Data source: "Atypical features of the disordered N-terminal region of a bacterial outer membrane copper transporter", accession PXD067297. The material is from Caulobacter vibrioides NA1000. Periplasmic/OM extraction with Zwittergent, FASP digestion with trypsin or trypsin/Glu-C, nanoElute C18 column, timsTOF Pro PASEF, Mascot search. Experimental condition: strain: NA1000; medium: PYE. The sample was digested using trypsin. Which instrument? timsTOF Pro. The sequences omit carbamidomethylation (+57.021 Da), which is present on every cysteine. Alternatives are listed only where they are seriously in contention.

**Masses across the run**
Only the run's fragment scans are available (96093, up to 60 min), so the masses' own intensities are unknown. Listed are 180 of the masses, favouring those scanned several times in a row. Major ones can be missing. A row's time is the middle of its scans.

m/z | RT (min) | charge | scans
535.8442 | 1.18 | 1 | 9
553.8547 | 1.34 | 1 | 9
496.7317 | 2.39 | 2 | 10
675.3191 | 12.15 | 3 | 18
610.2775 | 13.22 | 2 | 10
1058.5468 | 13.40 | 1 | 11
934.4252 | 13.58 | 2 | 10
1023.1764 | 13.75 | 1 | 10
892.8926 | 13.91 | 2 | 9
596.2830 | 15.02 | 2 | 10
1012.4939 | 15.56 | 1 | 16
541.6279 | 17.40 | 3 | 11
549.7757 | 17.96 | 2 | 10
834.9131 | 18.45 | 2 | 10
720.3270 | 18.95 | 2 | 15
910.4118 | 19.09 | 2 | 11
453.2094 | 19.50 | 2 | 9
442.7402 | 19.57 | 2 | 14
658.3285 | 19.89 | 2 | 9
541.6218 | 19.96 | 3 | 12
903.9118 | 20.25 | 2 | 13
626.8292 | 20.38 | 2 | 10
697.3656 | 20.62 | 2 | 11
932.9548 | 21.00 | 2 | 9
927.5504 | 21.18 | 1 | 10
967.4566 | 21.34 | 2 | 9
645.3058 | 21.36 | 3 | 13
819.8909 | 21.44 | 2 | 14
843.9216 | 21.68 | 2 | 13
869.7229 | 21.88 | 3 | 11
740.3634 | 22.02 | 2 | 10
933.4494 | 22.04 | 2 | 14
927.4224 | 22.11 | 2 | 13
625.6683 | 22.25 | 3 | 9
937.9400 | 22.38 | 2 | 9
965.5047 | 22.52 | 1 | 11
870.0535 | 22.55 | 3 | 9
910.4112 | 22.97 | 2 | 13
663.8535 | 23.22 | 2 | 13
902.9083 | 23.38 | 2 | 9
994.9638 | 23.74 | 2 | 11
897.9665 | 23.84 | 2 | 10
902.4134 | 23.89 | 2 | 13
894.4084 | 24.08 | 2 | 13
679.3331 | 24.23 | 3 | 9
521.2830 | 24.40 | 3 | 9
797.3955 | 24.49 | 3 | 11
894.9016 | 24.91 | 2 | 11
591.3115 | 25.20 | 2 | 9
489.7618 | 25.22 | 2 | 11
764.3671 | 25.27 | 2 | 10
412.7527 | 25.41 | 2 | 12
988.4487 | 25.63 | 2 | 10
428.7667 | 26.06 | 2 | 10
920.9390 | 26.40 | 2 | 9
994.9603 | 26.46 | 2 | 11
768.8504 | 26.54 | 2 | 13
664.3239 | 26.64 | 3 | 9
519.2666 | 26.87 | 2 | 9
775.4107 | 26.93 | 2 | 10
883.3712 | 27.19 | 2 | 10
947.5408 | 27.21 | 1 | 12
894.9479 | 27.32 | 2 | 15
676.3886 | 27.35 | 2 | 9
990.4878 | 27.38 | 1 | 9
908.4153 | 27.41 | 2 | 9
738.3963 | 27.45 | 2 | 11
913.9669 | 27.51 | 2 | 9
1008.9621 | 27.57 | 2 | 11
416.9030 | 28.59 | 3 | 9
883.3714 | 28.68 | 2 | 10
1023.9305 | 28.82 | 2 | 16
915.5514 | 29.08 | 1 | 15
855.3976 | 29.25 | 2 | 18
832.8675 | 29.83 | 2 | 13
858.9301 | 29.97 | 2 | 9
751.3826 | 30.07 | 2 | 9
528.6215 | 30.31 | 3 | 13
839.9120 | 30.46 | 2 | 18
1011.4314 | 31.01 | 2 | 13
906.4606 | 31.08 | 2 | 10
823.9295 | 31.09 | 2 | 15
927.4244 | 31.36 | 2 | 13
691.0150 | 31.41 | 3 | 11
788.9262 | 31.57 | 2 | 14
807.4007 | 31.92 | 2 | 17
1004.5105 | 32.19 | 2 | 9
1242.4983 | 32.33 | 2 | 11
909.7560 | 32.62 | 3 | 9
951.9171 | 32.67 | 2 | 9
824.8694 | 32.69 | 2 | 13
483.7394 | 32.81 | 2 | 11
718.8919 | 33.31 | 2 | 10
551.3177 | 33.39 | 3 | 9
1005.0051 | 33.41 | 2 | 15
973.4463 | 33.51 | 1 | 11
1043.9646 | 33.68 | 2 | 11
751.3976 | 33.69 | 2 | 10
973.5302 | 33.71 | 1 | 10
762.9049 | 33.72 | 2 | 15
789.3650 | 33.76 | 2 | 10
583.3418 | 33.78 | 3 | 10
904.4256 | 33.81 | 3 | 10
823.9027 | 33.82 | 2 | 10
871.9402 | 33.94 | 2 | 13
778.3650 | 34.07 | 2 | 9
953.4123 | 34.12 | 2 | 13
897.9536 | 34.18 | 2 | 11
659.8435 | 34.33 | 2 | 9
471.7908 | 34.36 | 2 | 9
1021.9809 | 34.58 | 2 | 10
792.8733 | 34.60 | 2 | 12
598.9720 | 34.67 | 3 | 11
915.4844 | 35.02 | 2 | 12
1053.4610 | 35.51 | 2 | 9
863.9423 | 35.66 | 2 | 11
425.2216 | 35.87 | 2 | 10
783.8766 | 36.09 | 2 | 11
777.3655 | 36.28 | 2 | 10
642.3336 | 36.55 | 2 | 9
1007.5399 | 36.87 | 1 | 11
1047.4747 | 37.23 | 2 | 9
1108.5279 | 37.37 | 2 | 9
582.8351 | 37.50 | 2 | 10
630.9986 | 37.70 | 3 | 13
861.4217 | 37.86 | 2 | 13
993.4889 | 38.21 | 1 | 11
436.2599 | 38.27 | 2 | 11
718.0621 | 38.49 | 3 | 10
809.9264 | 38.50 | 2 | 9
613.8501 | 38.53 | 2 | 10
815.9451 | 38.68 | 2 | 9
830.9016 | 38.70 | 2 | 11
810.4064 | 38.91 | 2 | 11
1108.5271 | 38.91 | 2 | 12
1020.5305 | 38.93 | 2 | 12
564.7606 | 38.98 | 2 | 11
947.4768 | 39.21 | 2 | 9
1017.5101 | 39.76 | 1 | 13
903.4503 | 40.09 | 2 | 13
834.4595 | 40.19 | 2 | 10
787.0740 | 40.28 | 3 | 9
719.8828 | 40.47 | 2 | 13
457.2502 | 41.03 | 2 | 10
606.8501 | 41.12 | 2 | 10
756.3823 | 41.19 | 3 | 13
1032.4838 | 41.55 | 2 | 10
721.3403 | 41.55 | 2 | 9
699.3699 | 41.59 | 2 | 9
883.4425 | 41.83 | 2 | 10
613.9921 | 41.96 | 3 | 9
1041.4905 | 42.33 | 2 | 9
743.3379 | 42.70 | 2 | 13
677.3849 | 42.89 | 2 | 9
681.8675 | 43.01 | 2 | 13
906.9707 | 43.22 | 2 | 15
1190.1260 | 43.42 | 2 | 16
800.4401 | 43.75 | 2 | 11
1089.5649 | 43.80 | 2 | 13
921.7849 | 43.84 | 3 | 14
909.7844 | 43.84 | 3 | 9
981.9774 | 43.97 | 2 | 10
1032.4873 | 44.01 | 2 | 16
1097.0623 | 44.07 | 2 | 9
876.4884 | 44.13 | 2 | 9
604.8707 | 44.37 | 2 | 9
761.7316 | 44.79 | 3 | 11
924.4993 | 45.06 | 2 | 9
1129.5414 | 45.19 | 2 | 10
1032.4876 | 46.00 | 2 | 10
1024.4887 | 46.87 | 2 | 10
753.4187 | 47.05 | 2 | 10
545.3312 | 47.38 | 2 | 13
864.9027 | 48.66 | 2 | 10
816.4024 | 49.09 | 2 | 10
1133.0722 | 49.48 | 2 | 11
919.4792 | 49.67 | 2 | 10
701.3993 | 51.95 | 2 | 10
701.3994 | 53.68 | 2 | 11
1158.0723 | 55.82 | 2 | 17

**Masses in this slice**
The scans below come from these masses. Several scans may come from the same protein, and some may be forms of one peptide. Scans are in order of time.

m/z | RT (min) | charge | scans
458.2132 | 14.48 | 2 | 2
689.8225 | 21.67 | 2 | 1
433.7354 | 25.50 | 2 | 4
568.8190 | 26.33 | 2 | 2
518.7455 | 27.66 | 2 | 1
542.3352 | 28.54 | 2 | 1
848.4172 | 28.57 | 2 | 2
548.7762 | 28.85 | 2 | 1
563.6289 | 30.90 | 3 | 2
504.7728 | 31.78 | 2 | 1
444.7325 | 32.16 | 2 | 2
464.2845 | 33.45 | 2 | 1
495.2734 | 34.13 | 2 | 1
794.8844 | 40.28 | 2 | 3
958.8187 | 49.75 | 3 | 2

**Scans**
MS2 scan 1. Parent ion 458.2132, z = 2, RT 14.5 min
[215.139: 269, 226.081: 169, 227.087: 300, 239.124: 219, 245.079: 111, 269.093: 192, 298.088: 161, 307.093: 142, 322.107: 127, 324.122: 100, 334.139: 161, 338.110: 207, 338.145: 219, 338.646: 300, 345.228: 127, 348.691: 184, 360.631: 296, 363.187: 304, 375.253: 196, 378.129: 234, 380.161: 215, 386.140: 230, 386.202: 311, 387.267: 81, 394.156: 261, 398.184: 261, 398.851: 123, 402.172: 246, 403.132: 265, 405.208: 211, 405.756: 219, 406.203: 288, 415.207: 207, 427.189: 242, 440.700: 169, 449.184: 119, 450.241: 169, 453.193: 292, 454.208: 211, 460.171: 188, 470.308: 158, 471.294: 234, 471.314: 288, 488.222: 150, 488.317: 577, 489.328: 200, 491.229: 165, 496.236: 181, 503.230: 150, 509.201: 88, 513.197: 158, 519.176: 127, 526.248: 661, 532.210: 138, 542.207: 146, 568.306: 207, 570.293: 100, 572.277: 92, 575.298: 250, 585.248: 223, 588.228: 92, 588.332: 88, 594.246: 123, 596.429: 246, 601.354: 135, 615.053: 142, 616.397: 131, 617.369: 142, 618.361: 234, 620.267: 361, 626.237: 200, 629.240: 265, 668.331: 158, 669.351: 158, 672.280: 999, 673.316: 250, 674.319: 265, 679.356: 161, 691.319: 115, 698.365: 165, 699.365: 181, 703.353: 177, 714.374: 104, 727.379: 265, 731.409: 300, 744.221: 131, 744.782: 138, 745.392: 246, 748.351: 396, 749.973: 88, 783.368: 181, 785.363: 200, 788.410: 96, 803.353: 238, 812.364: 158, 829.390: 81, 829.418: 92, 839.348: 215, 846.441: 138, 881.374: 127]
Proposed peptide: NQFYSEK
How sure: possible
Protein: RNA polymerase EcfG family sigma factor sigT (sigT, A0A0H3CDS0), if the peptide is right
Assigned peaks: 226.081 is b2-NH3, 363.187 is y3, 526.248 is y4, 673.316 is y5, 783.368 is y6-H2O

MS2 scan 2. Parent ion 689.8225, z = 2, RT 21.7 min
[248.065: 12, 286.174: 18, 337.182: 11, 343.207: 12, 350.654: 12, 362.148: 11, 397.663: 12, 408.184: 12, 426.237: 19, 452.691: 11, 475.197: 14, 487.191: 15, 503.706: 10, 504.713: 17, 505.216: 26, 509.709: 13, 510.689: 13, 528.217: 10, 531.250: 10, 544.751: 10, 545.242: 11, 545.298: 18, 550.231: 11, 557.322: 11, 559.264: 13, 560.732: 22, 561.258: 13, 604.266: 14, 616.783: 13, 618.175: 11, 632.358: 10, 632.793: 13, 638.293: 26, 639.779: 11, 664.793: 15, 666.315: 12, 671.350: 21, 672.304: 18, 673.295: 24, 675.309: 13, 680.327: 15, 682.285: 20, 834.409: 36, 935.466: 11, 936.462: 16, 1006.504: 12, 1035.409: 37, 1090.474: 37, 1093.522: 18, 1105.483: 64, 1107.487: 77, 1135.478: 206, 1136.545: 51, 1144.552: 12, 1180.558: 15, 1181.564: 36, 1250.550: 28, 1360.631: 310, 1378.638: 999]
Proposed peptide: not identified

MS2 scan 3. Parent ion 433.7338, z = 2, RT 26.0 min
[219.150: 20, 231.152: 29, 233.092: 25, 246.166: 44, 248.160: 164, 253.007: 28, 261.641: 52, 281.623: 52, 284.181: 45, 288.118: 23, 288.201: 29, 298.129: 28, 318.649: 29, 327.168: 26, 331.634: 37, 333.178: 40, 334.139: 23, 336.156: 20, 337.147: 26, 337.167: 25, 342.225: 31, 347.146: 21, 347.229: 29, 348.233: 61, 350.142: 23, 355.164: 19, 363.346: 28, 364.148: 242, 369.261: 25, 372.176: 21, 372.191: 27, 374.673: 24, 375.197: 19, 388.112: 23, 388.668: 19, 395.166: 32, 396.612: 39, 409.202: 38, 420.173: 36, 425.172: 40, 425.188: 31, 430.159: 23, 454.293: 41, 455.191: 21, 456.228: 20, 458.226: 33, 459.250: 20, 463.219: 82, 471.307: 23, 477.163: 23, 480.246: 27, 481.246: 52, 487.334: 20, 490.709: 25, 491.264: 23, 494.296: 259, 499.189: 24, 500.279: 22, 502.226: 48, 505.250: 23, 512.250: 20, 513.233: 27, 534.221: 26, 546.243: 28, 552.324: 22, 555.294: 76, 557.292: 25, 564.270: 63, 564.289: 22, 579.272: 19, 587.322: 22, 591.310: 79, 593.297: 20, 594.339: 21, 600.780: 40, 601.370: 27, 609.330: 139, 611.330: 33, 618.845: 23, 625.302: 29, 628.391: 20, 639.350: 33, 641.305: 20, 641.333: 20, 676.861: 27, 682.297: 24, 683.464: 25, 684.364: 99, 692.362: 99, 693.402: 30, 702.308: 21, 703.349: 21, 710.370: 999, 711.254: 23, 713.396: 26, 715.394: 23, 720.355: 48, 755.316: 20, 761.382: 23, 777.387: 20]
Proposed peptide: GVTDFVTK
How sure: confident
Protein: Phosphatidylglycerophosphate synthase (CCNA_01217, A0A0H3C8X4)
Assigned peaks: 248.160 is y2, 347.229 is y3, 355.164 is b4-H2O, 364.148 is internal TDF, 463.219 is internal VTDF, 494.296 is y4, 502.226 is b5-H2O, 591.310 is y5-H2O, 692.362 is y6-H2O, 710.370 is y6, 720.355 is b7

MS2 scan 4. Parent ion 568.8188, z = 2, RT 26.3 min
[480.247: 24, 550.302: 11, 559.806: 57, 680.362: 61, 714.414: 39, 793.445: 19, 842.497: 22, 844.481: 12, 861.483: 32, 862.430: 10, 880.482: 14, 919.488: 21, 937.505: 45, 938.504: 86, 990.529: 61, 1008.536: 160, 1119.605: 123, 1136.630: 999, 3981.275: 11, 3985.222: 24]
Proposed peptide: KAGSIISGFEK
How sure: confident
Protein: RNA-binding protein, YlxR family (CCNA_00042, A0A0H3C2L2)
Assigned peaks: 480.247 is y4, 559.806 is parent-H2O^2, 680.362 is y6, 714.414 is b8, 793.445 is y7, 861.483 is b9, 880.482 is y8, 919.488 is y9-H2O, 937.505 is y9, 990.529 is b10, 1008.536 is y10, 1136.630 is parent

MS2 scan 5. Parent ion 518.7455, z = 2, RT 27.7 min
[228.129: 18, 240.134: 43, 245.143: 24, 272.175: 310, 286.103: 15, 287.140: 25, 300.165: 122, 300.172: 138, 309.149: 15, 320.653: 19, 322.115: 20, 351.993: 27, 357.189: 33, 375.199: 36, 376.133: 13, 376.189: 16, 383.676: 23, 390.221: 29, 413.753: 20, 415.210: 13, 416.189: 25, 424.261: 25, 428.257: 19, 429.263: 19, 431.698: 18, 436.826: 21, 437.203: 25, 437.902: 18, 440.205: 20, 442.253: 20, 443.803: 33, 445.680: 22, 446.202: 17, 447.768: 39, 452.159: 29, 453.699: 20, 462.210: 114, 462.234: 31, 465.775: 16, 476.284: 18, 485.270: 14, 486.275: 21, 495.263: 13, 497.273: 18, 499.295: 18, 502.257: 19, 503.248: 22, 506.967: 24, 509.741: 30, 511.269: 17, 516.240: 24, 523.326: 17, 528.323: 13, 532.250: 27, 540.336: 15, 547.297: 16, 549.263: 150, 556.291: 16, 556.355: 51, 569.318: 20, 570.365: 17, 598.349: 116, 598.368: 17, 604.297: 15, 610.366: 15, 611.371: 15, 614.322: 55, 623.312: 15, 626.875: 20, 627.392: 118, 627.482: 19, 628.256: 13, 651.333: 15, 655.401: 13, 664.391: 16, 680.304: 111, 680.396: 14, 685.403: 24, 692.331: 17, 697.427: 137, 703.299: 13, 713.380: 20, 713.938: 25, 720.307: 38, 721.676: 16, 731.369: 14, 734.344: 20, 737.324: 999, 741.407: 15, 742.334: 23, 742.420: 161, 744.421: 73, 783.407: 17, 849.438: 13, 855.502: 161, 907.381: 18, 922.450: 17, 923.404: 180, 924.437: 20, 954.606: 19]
Proposed peptide: IWGMSSAER
How sure: confident
Protein: Phosphatidylglycerophosphate synthase (CCNA_01217, A0A0H3C8X4)
Assigned peaks: 272.175 is a2, 287.140 is y2-NH3, 300.172 is b2, 357.189 is b3, 375.199 is y3, 453.699 is y8-NH3^2, 462.210 is y8^2, 462.234 is y4, 509.741 is parent-H2O^2, 549.263 is y5, 680.304 is y6, 720.307 is y7-NH3, 737.324 is y7, 923.404 is y8
Probable second peptide in the scan: KPTGTLVLDAVRPGK (3+, m/z 517.98): 485.270 is b5, 556.355 is y5, 627.392 is y6, 697.427 is b7, 742.420 is y7, 855.502 is y8

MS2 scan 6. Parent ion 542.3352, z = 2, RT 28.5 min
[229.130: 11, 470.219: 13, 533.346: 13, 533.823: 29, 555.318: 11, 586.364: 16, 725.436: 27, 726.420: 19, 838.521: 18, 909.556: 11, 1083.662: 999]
Proposed peptide: RVLEGLGLAR
How sure: probable
Protein: RNA-binding protein, YlxR family (CCNA_00042, A0A0H3C2L2)
Assigned peaks: 229.130 is y2-NH3, 533.823 is parent-NH3^2, 555.318 is b5, 586.364 is y6, 725.436 is b7, 838.521 is b8, 909.556 is b9, 1083.662 is parent

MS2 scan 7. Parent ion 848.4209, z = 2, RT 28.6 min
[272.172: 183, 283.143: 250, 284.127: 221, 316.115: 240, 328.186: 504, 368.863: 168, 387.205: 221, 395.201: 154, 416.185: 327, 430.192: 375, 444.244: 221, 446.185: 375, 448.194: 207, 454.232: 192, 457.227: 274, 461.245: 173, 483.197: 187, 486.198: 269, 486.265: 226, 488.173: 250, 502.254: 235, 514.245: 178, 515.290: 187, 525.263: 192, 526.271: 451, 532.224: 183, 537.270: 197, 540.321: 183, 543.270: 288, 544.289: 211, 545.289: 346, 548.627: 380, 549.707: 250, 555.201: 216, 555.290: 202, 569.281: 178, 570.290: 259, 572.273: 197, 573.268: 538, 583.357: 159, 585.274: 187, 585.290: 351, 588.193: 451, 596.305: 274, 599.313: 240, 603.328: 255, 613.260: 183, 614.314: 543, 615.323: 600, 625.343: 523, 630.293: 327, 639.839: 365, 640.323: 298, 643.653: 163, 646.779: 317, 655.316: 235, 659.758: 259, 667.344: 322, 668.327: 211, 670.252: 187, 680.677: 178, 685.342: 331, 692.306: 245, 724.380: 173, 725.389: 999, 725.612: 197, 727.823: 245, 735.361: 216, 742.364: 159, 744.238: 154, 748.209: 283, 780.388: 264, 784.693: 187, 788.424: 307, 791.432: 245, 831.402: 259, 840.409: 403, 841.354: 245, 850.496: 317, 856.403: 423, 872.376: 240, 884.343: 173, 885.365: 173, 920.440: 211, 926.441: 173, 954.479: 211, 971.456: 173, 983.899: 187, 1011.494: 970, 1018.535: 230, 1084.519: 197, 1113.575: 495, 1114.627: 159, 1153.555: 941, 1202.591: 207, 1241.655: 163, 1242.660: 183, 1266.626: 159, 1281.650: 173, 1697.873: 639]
Proposed peptide: AASEALAAGNDPAGLDPR
How sure: confident
Protein: Phosphatidylglycerophosphate synthase (CCNA_01217, A0A0H3C8X4)
Assigned peaks: 272.172 is y2, 387.205 is y3, 430.192 is b5, 525.263 is b6-H2O, 543.270 is b6, 596.305 is b7-H2O, 614.314 is b7, 667.344 is b8-H2O, 685.342 is b8, 725.389 is y7, 742.364 is b9, 840.409 is y8, 856.403 is b10, 954.479 is y9, 971.456 is b11, 1011.494 is y10, 1153.555 is y12, 1266.626 is y13

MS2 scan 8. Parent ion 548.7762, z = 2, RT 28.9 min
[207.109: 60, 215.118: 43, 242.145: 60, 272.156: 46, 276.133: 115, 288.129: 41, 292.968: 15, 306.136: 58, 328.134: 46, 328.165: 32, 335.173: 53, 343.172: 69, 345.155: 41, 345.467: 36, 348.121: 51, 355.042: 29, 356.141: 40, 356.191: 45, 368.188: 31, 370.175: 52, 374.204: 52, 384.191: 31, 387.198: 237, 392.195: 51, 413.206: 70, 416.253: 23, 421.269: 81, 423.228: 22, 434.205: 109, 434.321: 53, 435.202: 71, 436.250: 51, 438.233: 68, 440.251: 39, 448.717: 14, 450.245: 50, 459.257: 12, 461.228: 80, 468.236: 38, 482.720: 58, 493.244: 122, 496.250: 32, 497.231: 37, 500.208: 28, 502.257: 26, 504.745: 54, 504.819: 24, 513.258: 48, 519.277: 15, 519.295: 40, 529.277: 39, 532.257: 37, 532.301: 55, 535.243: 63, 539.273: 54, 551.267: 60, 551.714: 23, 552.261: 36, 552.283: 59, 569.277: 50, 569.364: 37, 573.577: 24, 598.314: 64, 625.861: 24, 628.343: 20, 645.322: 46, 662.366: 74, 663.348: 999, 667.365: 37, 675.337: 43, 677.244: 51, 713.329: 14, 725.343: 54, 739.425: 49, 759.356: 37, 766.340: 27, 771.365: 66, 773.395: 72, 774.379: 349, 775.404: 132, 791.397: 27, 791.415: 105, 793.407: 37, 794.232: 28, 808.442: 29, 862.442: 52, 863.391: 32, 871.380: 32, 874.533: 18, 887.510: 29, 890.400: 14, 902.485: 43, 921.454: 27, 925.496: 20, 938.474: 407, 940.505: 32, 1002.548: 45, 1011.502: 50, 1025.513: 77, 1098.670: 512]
Proposed peptide: ASFQLGTNMK
How sure: confident
Protein: RNA polymerase EcfG family sigma factor sigT (sigT, A0A0H3CDS0)
Assigned peaks: 276.133 is internal FQ, 288.129 is b3-H2O, 387.198 is y7-H2O^2, 392.195 is y3, 434.205 is b4, 461.228 is y8-NH3^2, 493.244 is y4, 504.745 is y9-NH3^2, 513.258 is y9^2, 529.277 is b5-H2O, 532.257 is y5-H2O, 663.348 is y6, 773.395 is y7-H2O, 774.379 is y7-NH3, 791.415 is y7, 921.454 is y8-NH3, 938.474 is y8, 1025.513 is y9

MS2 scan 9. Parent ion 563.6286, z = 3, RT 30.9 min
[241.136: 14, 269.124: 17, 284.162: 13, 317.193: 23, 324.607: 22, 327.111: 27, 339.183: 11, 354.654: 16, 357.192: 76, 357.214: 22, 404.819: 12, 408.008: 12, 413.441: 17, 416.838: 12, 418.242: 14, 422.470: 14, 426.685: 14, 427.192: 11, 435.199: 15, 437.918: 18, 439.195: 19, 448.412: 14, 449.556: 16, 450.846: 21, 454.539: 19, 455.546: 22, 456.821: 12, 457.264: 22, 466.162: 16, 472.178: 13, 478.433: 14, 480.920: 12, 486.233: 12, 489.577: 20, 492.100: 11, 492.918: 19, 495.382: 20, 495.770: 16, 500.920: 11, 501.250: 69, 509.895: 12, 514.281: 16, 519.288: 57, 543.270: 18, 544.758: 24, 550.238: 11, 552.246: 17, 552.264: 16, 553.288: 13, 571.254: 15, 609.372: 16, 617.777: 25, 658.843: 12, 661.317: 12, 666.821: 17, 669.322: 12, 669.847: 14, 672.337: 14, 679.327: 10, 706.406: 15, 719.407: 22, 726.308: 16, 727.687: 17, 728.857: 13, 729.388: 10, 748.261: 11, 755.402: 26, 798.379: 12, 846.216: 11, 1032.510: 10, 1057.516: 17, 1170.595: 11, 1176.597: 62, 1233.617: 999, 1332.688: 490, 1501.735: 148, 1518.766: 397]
Proposed peptide: GIWVGADRDSITTAAR
How sure: confident
Protein: RNA-binding protein, YlxR family (CCNA_00042, A0A0H3C2L2)
Assigned peaks: 317.193 is y3, 339.183 is b3-H2O, 357.192 is b3, 418.242 is y4, 495.770 is y9^2, 519.288 is y5, 553.288 is y10^2, 719.407 is y7, 1057.516 is b10, 1170.595 is b11, 1176.597 is y11, 1233.617 is y12, 1332.688 is y13, 1501.735 is y14-NH3, 1518.766 is y14

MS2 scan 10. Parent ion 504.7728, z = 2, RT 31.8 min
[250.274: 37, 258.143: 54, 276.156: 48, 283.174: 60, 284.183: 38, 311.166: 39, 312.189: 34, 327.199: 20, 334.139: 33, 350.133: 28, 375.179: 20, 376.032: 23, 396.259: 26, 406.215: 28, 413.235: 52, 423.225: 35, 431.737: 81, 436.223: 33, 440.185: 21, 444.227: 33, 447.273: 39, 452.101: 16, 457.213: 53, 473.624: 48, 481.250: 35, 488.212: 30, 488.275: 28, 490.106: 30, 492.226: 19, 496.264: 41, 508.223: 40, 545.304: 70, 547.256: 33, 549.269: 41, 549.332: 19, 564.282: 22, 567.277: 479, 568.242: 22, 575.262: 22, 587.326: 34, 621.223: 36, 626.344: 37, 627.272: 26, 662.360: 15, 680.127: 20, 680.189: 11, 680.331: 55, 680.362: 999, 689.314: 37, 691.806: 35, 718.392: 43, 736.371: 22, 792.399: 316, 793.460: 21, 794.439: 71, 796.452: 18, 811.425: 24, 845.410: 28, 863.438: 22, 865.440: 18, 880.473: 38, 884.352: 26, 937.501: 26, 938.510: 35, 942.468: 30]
Compared with scan 4, this peptide measures about 128.09 Da lighter. Shared peaks include scan 4's y6, y8 and y9.
Proposed peptide: AGSIISGFEK
How sure: confident
Protein: RNA-binding protein, YlxR family (CCNA_00042, A0A0H3C2L2)
Assigned peaks: 258.143 is y2-H2O, 276.156 is y2, 334.139 is internal GFE, 423.225 is y3, 431.737 is y8-H2O^2, 496.264 is parent-NH3^2, 549.269 is y5-H2O, 567.277 is y5, 680.362 is y6, 880.473 is y8, 937.501 is y9

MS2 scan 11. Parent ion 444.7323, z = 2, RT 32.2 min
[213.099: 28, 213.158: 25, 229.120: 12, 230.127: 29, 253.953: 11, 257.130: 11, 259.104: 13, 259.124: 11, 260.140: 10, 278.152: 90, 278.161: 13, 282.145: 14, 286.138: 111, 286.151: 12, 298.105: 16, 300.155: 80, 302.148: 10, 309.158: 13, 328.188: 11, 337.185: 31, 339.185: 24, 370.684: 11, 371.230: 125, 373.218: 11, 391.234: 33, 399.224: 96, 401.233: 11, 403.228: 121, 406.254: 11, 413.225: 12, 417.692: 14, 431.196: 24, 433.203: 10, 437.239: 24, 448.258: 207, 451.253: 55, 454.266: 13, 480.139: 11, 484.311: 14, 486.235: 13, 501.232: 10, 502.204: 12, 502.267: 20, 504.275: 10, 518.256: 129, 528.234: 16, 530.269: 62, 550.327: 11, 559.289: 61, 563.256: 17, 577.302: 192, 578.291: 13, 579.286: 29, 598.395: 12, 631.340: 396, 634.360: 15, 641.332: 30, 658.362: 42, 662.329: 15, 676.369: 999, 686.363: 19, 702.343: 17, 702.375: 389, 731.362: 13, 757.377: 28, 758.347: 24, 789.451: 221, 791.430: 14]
Proposed peptide: WALDVER
How sure: probable
Protein: RNA-binding protein, YlxR family (CCNA_00042, A0A0H3C2L2)
Assigned peaks: 230.127 is a2, 286.151 is y2-H2O, 300.155 is internal ALD, 328.188 is internal LDV, 399.224 is internal ALDV, 403.228 is y3, 486.235 is b4, 501.232 is y4-NH3, 518.256 is y4, 631.340 is y5, 702.375 is y6
Probable second peptide in the scan: VIVEGLMK (2+, m/z 444.76): 213.158 is b2, 278.152 is y2, 391.234 is y3, 448.258 is y4, 577.302 is y5, 676.369 is y6, 789.451 is y7

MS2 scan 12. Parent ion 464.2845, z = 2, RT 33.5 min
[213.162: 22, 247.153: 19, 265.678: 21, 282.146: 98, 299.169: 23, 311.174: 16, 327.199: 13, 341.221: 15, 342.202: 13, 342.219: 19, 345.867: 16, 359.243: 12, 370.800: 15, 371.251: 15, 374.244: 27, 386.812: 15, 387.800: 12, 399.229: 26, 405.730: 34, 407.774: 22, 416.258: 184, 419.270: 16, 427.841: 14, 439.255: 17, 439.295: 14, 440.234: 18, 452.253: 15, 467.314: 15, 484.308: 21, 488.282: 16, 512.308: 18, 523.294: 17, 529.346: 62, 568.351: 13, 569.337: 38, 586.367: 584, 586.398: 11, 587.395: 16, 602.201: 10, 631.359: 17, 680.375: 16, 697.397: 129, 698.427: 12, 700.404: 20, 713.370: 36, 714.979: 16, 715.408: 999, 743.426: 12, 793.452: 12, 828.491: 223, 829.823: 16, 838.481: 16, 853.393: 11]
Proposed peptide: VLEGLGLAR
How sure: confident
Protein: RNA-binding protein, YlxR family (CCNA_00042, A0A0H3C2L2)
Assigned peaks: 213.162 is b2, 341.221 is internal GLGL, 342.202 is b3, 342.219 is y3-NH3, 359.243 is y3, 399.229 is b4, 416.258 is y4, 512.308 is b5, 529.346 is y5, 569.337 is b6, 586.367 is y6, 697.397 is y7-H2O, 715.408 is y7, 828.491 is y8

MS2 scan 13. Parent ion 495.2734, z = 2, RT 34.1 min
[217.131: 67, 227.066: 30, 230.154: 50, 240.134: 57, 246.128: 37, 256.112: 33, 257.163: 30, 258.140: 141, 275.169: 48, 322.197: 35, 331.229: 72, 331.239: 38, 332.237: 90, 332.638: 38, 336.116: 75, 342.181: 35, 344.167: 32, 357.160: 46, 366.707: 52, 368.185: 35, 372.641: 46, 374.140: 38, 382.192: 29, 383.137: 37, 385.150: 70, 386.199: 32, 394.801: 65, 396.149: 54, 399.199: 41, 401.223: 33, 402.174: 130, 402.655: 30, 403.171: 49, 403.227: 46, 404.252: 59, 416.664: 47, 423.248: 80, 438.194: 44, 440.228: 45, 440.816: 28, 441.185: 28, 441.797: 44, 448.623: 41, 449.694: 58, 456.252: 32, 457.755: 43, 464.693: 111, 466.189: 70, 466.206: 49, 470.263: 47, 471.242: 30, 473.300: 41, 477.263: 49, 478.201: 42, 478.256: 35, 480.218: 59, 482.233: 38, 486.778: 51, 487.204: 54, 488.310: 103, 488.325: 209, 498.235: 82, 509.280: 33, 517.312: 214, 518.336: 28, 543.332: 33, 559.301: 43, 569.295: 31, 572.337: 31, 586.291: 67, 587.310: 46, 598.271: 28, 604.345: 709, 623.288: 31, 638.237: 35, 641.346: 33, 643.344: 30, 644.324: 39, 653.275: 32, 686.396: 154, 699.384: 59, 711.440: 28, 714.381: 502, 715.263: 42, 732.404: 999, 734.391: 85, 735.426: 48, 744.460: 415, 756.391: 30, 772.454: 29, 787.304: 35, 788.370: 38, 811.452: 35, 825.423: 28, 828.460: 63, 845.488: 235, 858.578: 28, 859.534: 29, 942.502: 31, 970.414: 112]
Proposed peptide: GSIQSWLAK
How sure: confident
Protein: Phosphatidylglycerophosphate synthase (CCNA_01217, A0A0H3C8X4)
Assigned peaks: 240.134 is b3-H2O, 366.707 is y6^2, 386.199 is b4, 423.248 is y7^2, 457.755 is y8-H2O^2, 517.312 is y4, 604.345 is y5, 732.404 is y6, 825.423 is b8-H2O, 828.460 is y7-NH3, 845.488 is y7

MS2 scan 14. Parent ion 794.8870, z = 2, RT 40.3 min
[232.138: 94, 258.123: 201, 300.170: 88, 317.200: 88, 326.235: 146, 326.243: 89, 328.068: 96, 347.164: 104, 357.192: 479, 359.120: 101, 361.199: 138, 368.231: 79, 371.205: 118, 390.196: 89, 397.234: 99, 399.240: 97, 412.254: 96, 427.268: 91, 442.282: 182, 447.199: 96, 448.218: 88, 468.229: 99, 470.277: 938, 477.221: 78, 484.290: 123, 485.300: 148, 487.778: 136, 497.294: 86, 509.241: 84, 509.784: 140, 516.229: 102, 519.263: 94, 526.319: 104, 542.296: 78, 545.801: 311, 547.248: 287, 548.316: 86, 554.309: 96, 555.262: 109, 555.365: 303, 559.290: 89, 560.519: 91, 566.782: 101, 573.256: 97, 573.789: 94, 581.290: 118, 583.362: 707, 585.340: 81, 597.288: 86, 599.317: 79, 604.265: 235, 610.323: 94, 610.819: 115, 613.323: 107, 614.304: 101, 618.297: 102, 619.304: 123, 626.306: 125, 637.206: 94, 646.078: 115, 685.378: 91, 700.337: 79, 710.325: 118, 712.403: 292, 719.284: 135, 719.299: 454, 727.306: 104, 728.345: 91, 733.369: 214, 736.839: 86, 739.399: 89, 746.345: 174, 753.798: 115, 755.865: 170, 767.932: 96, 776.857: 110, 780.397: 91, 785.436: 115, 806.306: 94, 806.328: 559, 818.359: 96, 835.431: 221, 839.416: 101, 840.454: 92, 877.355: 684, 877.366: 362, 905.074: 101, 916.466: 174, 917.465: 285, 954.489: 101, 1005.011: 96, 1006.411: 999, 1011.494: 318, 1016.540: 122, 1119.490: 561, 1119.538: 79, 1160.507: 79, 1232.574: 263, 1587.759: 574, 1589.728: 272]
Proposed peptide: VAWLIEASDGAEDGR
How sure: confident
Protein: RNA-binding protein, YlxR family (CCNA_00042, A0A0H3C2L2)
Assigned peaks: 232.138 is y2, 347.164 is y3, 357.192 is b3, 371.205 is internal AWL, 442.282 is a4, 470.277 is b4, 484.290 is internal AWLI, 542.296 is internal WLIE, 547.248 is y5, 555.365 is a5, 583.362 is b5, 604.265 is y6, 712.403 is b6, 719.299 is y7, 736.839 is y14-NH3^2, 806.328 is y8, 877.366 is y9, 1006.411 is y10, 1119.490 is y11, 1232.574 is y12

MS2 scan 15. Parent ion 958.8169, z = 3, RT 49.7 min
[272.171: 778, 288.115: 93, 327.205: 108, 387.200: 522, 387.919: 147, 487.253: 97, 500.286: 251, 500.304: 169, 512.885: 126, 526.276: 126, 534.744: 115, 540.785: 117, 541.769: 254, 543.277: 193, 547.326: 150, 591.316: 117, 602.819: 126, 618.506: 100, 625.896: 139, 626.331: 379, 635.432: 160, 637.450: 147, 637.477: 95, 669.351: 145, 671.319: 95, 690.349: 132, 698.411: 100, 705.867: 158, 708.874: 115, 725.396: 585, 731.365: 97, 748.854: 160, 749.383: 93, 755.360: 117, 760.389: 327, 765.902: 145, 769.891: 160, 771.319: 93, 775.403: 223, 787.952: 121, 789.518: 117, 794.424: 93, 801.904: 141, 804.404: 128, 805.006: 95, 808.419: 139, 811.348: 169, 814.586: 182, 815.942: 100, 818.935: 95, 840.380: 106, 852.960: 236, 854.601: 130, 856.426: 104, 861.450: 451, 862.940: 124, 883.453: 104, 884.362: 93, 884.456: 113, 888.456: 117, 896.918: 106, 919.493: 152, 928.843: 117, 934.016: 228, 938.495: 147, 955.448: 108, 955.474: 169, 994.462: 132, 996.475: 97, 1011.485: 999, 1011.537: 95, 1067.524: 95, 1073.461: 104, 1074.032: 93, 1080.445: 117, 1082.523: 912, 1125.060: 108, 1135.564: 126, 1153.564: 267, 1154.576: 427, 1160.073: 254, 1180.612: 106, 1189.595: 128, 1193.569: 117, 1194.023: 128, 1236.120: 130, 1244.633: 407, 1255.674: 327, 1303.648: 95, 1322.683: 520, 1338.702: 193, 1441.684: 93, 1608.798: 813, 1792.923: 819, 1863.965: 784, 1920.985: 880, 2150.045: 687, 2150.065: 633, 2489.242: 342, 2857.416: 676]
Compared with scan 7, this peptide measures about 1178.60 Da heavier. Shared peaks include that scan's y2, y3, y7, y10 and y12. Shifted by that mass: scan 7's b5 to 1608.798 (b17 here), b7 to 1792.923 (b19 here), b8 to 1863.965 (b20 here), b9 to 1920.985 (b21 here), b11 to 2150.045 (b23 here).
Proposed peptide: AVAVHAPADLAYAASEALAAGNDPAGLDPR
How sure: probable
Protein: Phosphatidylglycerophosphate synthase (CCNA_01217, A0A0H3C8X4)
Assigned peaks: 272.171 is y2, 327.205 is internal ALAA, 387.200 is y3, 500.286 is y4, 541.769 is y11^2, 669.351 is y14^2, 725.396 is y7, 760.389 is b16-H2O^2, 861.450 is b18^2, 994.462 is y10-NH3, 1011.485 is y10, 1082.523 is y11, 1135.564 is y12-H2O, 1153.564 is y12, 1154.576 is y24-H2O^2, 1236.120 is b27-NH3^2, 1244.633 is b27^2, 1608.798 is b17, 1792.923 is b19, 1863.965 is b20, 1920.985 is b21, 2150.045 is b23

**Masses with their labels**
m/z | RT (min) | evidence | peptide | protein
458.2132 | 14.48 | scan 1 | NQFYSEK (uncertain) | sigT, if the peptide is right
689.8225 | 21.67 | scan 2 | unlabelled | -
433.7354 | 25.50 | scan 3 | GVTDFVTK | Phosphatidylglycerophosphate synthase (A0A0H3C8X4)
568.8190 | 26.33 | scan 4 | KAGSIISGFEK | RNA-binding protein, YlxR family (A0A0H3C2L2)
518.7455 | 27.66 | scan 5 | IWGMSSAER | Phosphatidylglycerophosphate synthase (A0A0H3C8X4)
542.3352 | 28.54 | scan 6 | RVLEGLGLAR | RNA-binding protein, YlxR family (A0A0H3C2L2)
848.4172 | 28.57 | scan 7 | AASEALAAGNDPAGLDPR | Phosphatidylglycerophosphate synthase (A0A0H3C8X4)
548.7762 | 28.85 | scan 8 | ASFQLGTNMK | sigT
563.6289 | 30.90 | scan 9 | GIWVGADRDSITTAAR | RNA-binding protein, YlxR family (A0A0H3C2L2)
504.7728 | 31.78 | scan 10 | AGSIISGFEK | RNA-binding protein, YlxR family (A0A0H3C2L2)
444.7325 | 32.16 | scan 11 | WALDVER | RNA-binding protein, YlxR family (A0A0H3C2L2)
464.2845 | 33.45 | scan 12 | VLEGLGLAR | RNA-binding protein, YlxR family (A0A0H3C2L2)
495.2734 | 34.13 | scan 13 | GSIQSWLAK | Phosphatidylglycerophosphate synthase (A0A0H3C8X4)
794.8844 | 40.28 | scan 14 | VAWLIEASDGAEDGR | RNA-binding protein, YlxR family (A0A0H3C2L2)
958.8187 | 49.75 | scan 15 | AVAVHAPADLAYAASEALAAGNDPAGLDPR | Phosphatidylglycerophosphate synthase (A0A0H3C8X4)

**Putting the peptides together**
- Scans 3, 5, 7, 13 and 15: 5 peptides of Phosphatidylglycerophosphate synthase (CCNA_01217, A0A0H3C8X4). These scans cover residues 21-29, 83-112, 159-166 and 367-375 of its 375 residues.
- Scans 4, 6, 9, 10, 11, 12 and 14: 7 peptides of RNA-binding protein, YlxR family (CCNA_00042, A0A0H3C2L2). These scans cover residues 54-69, 98-118, 128-142 and 190-196 of its 216 residues.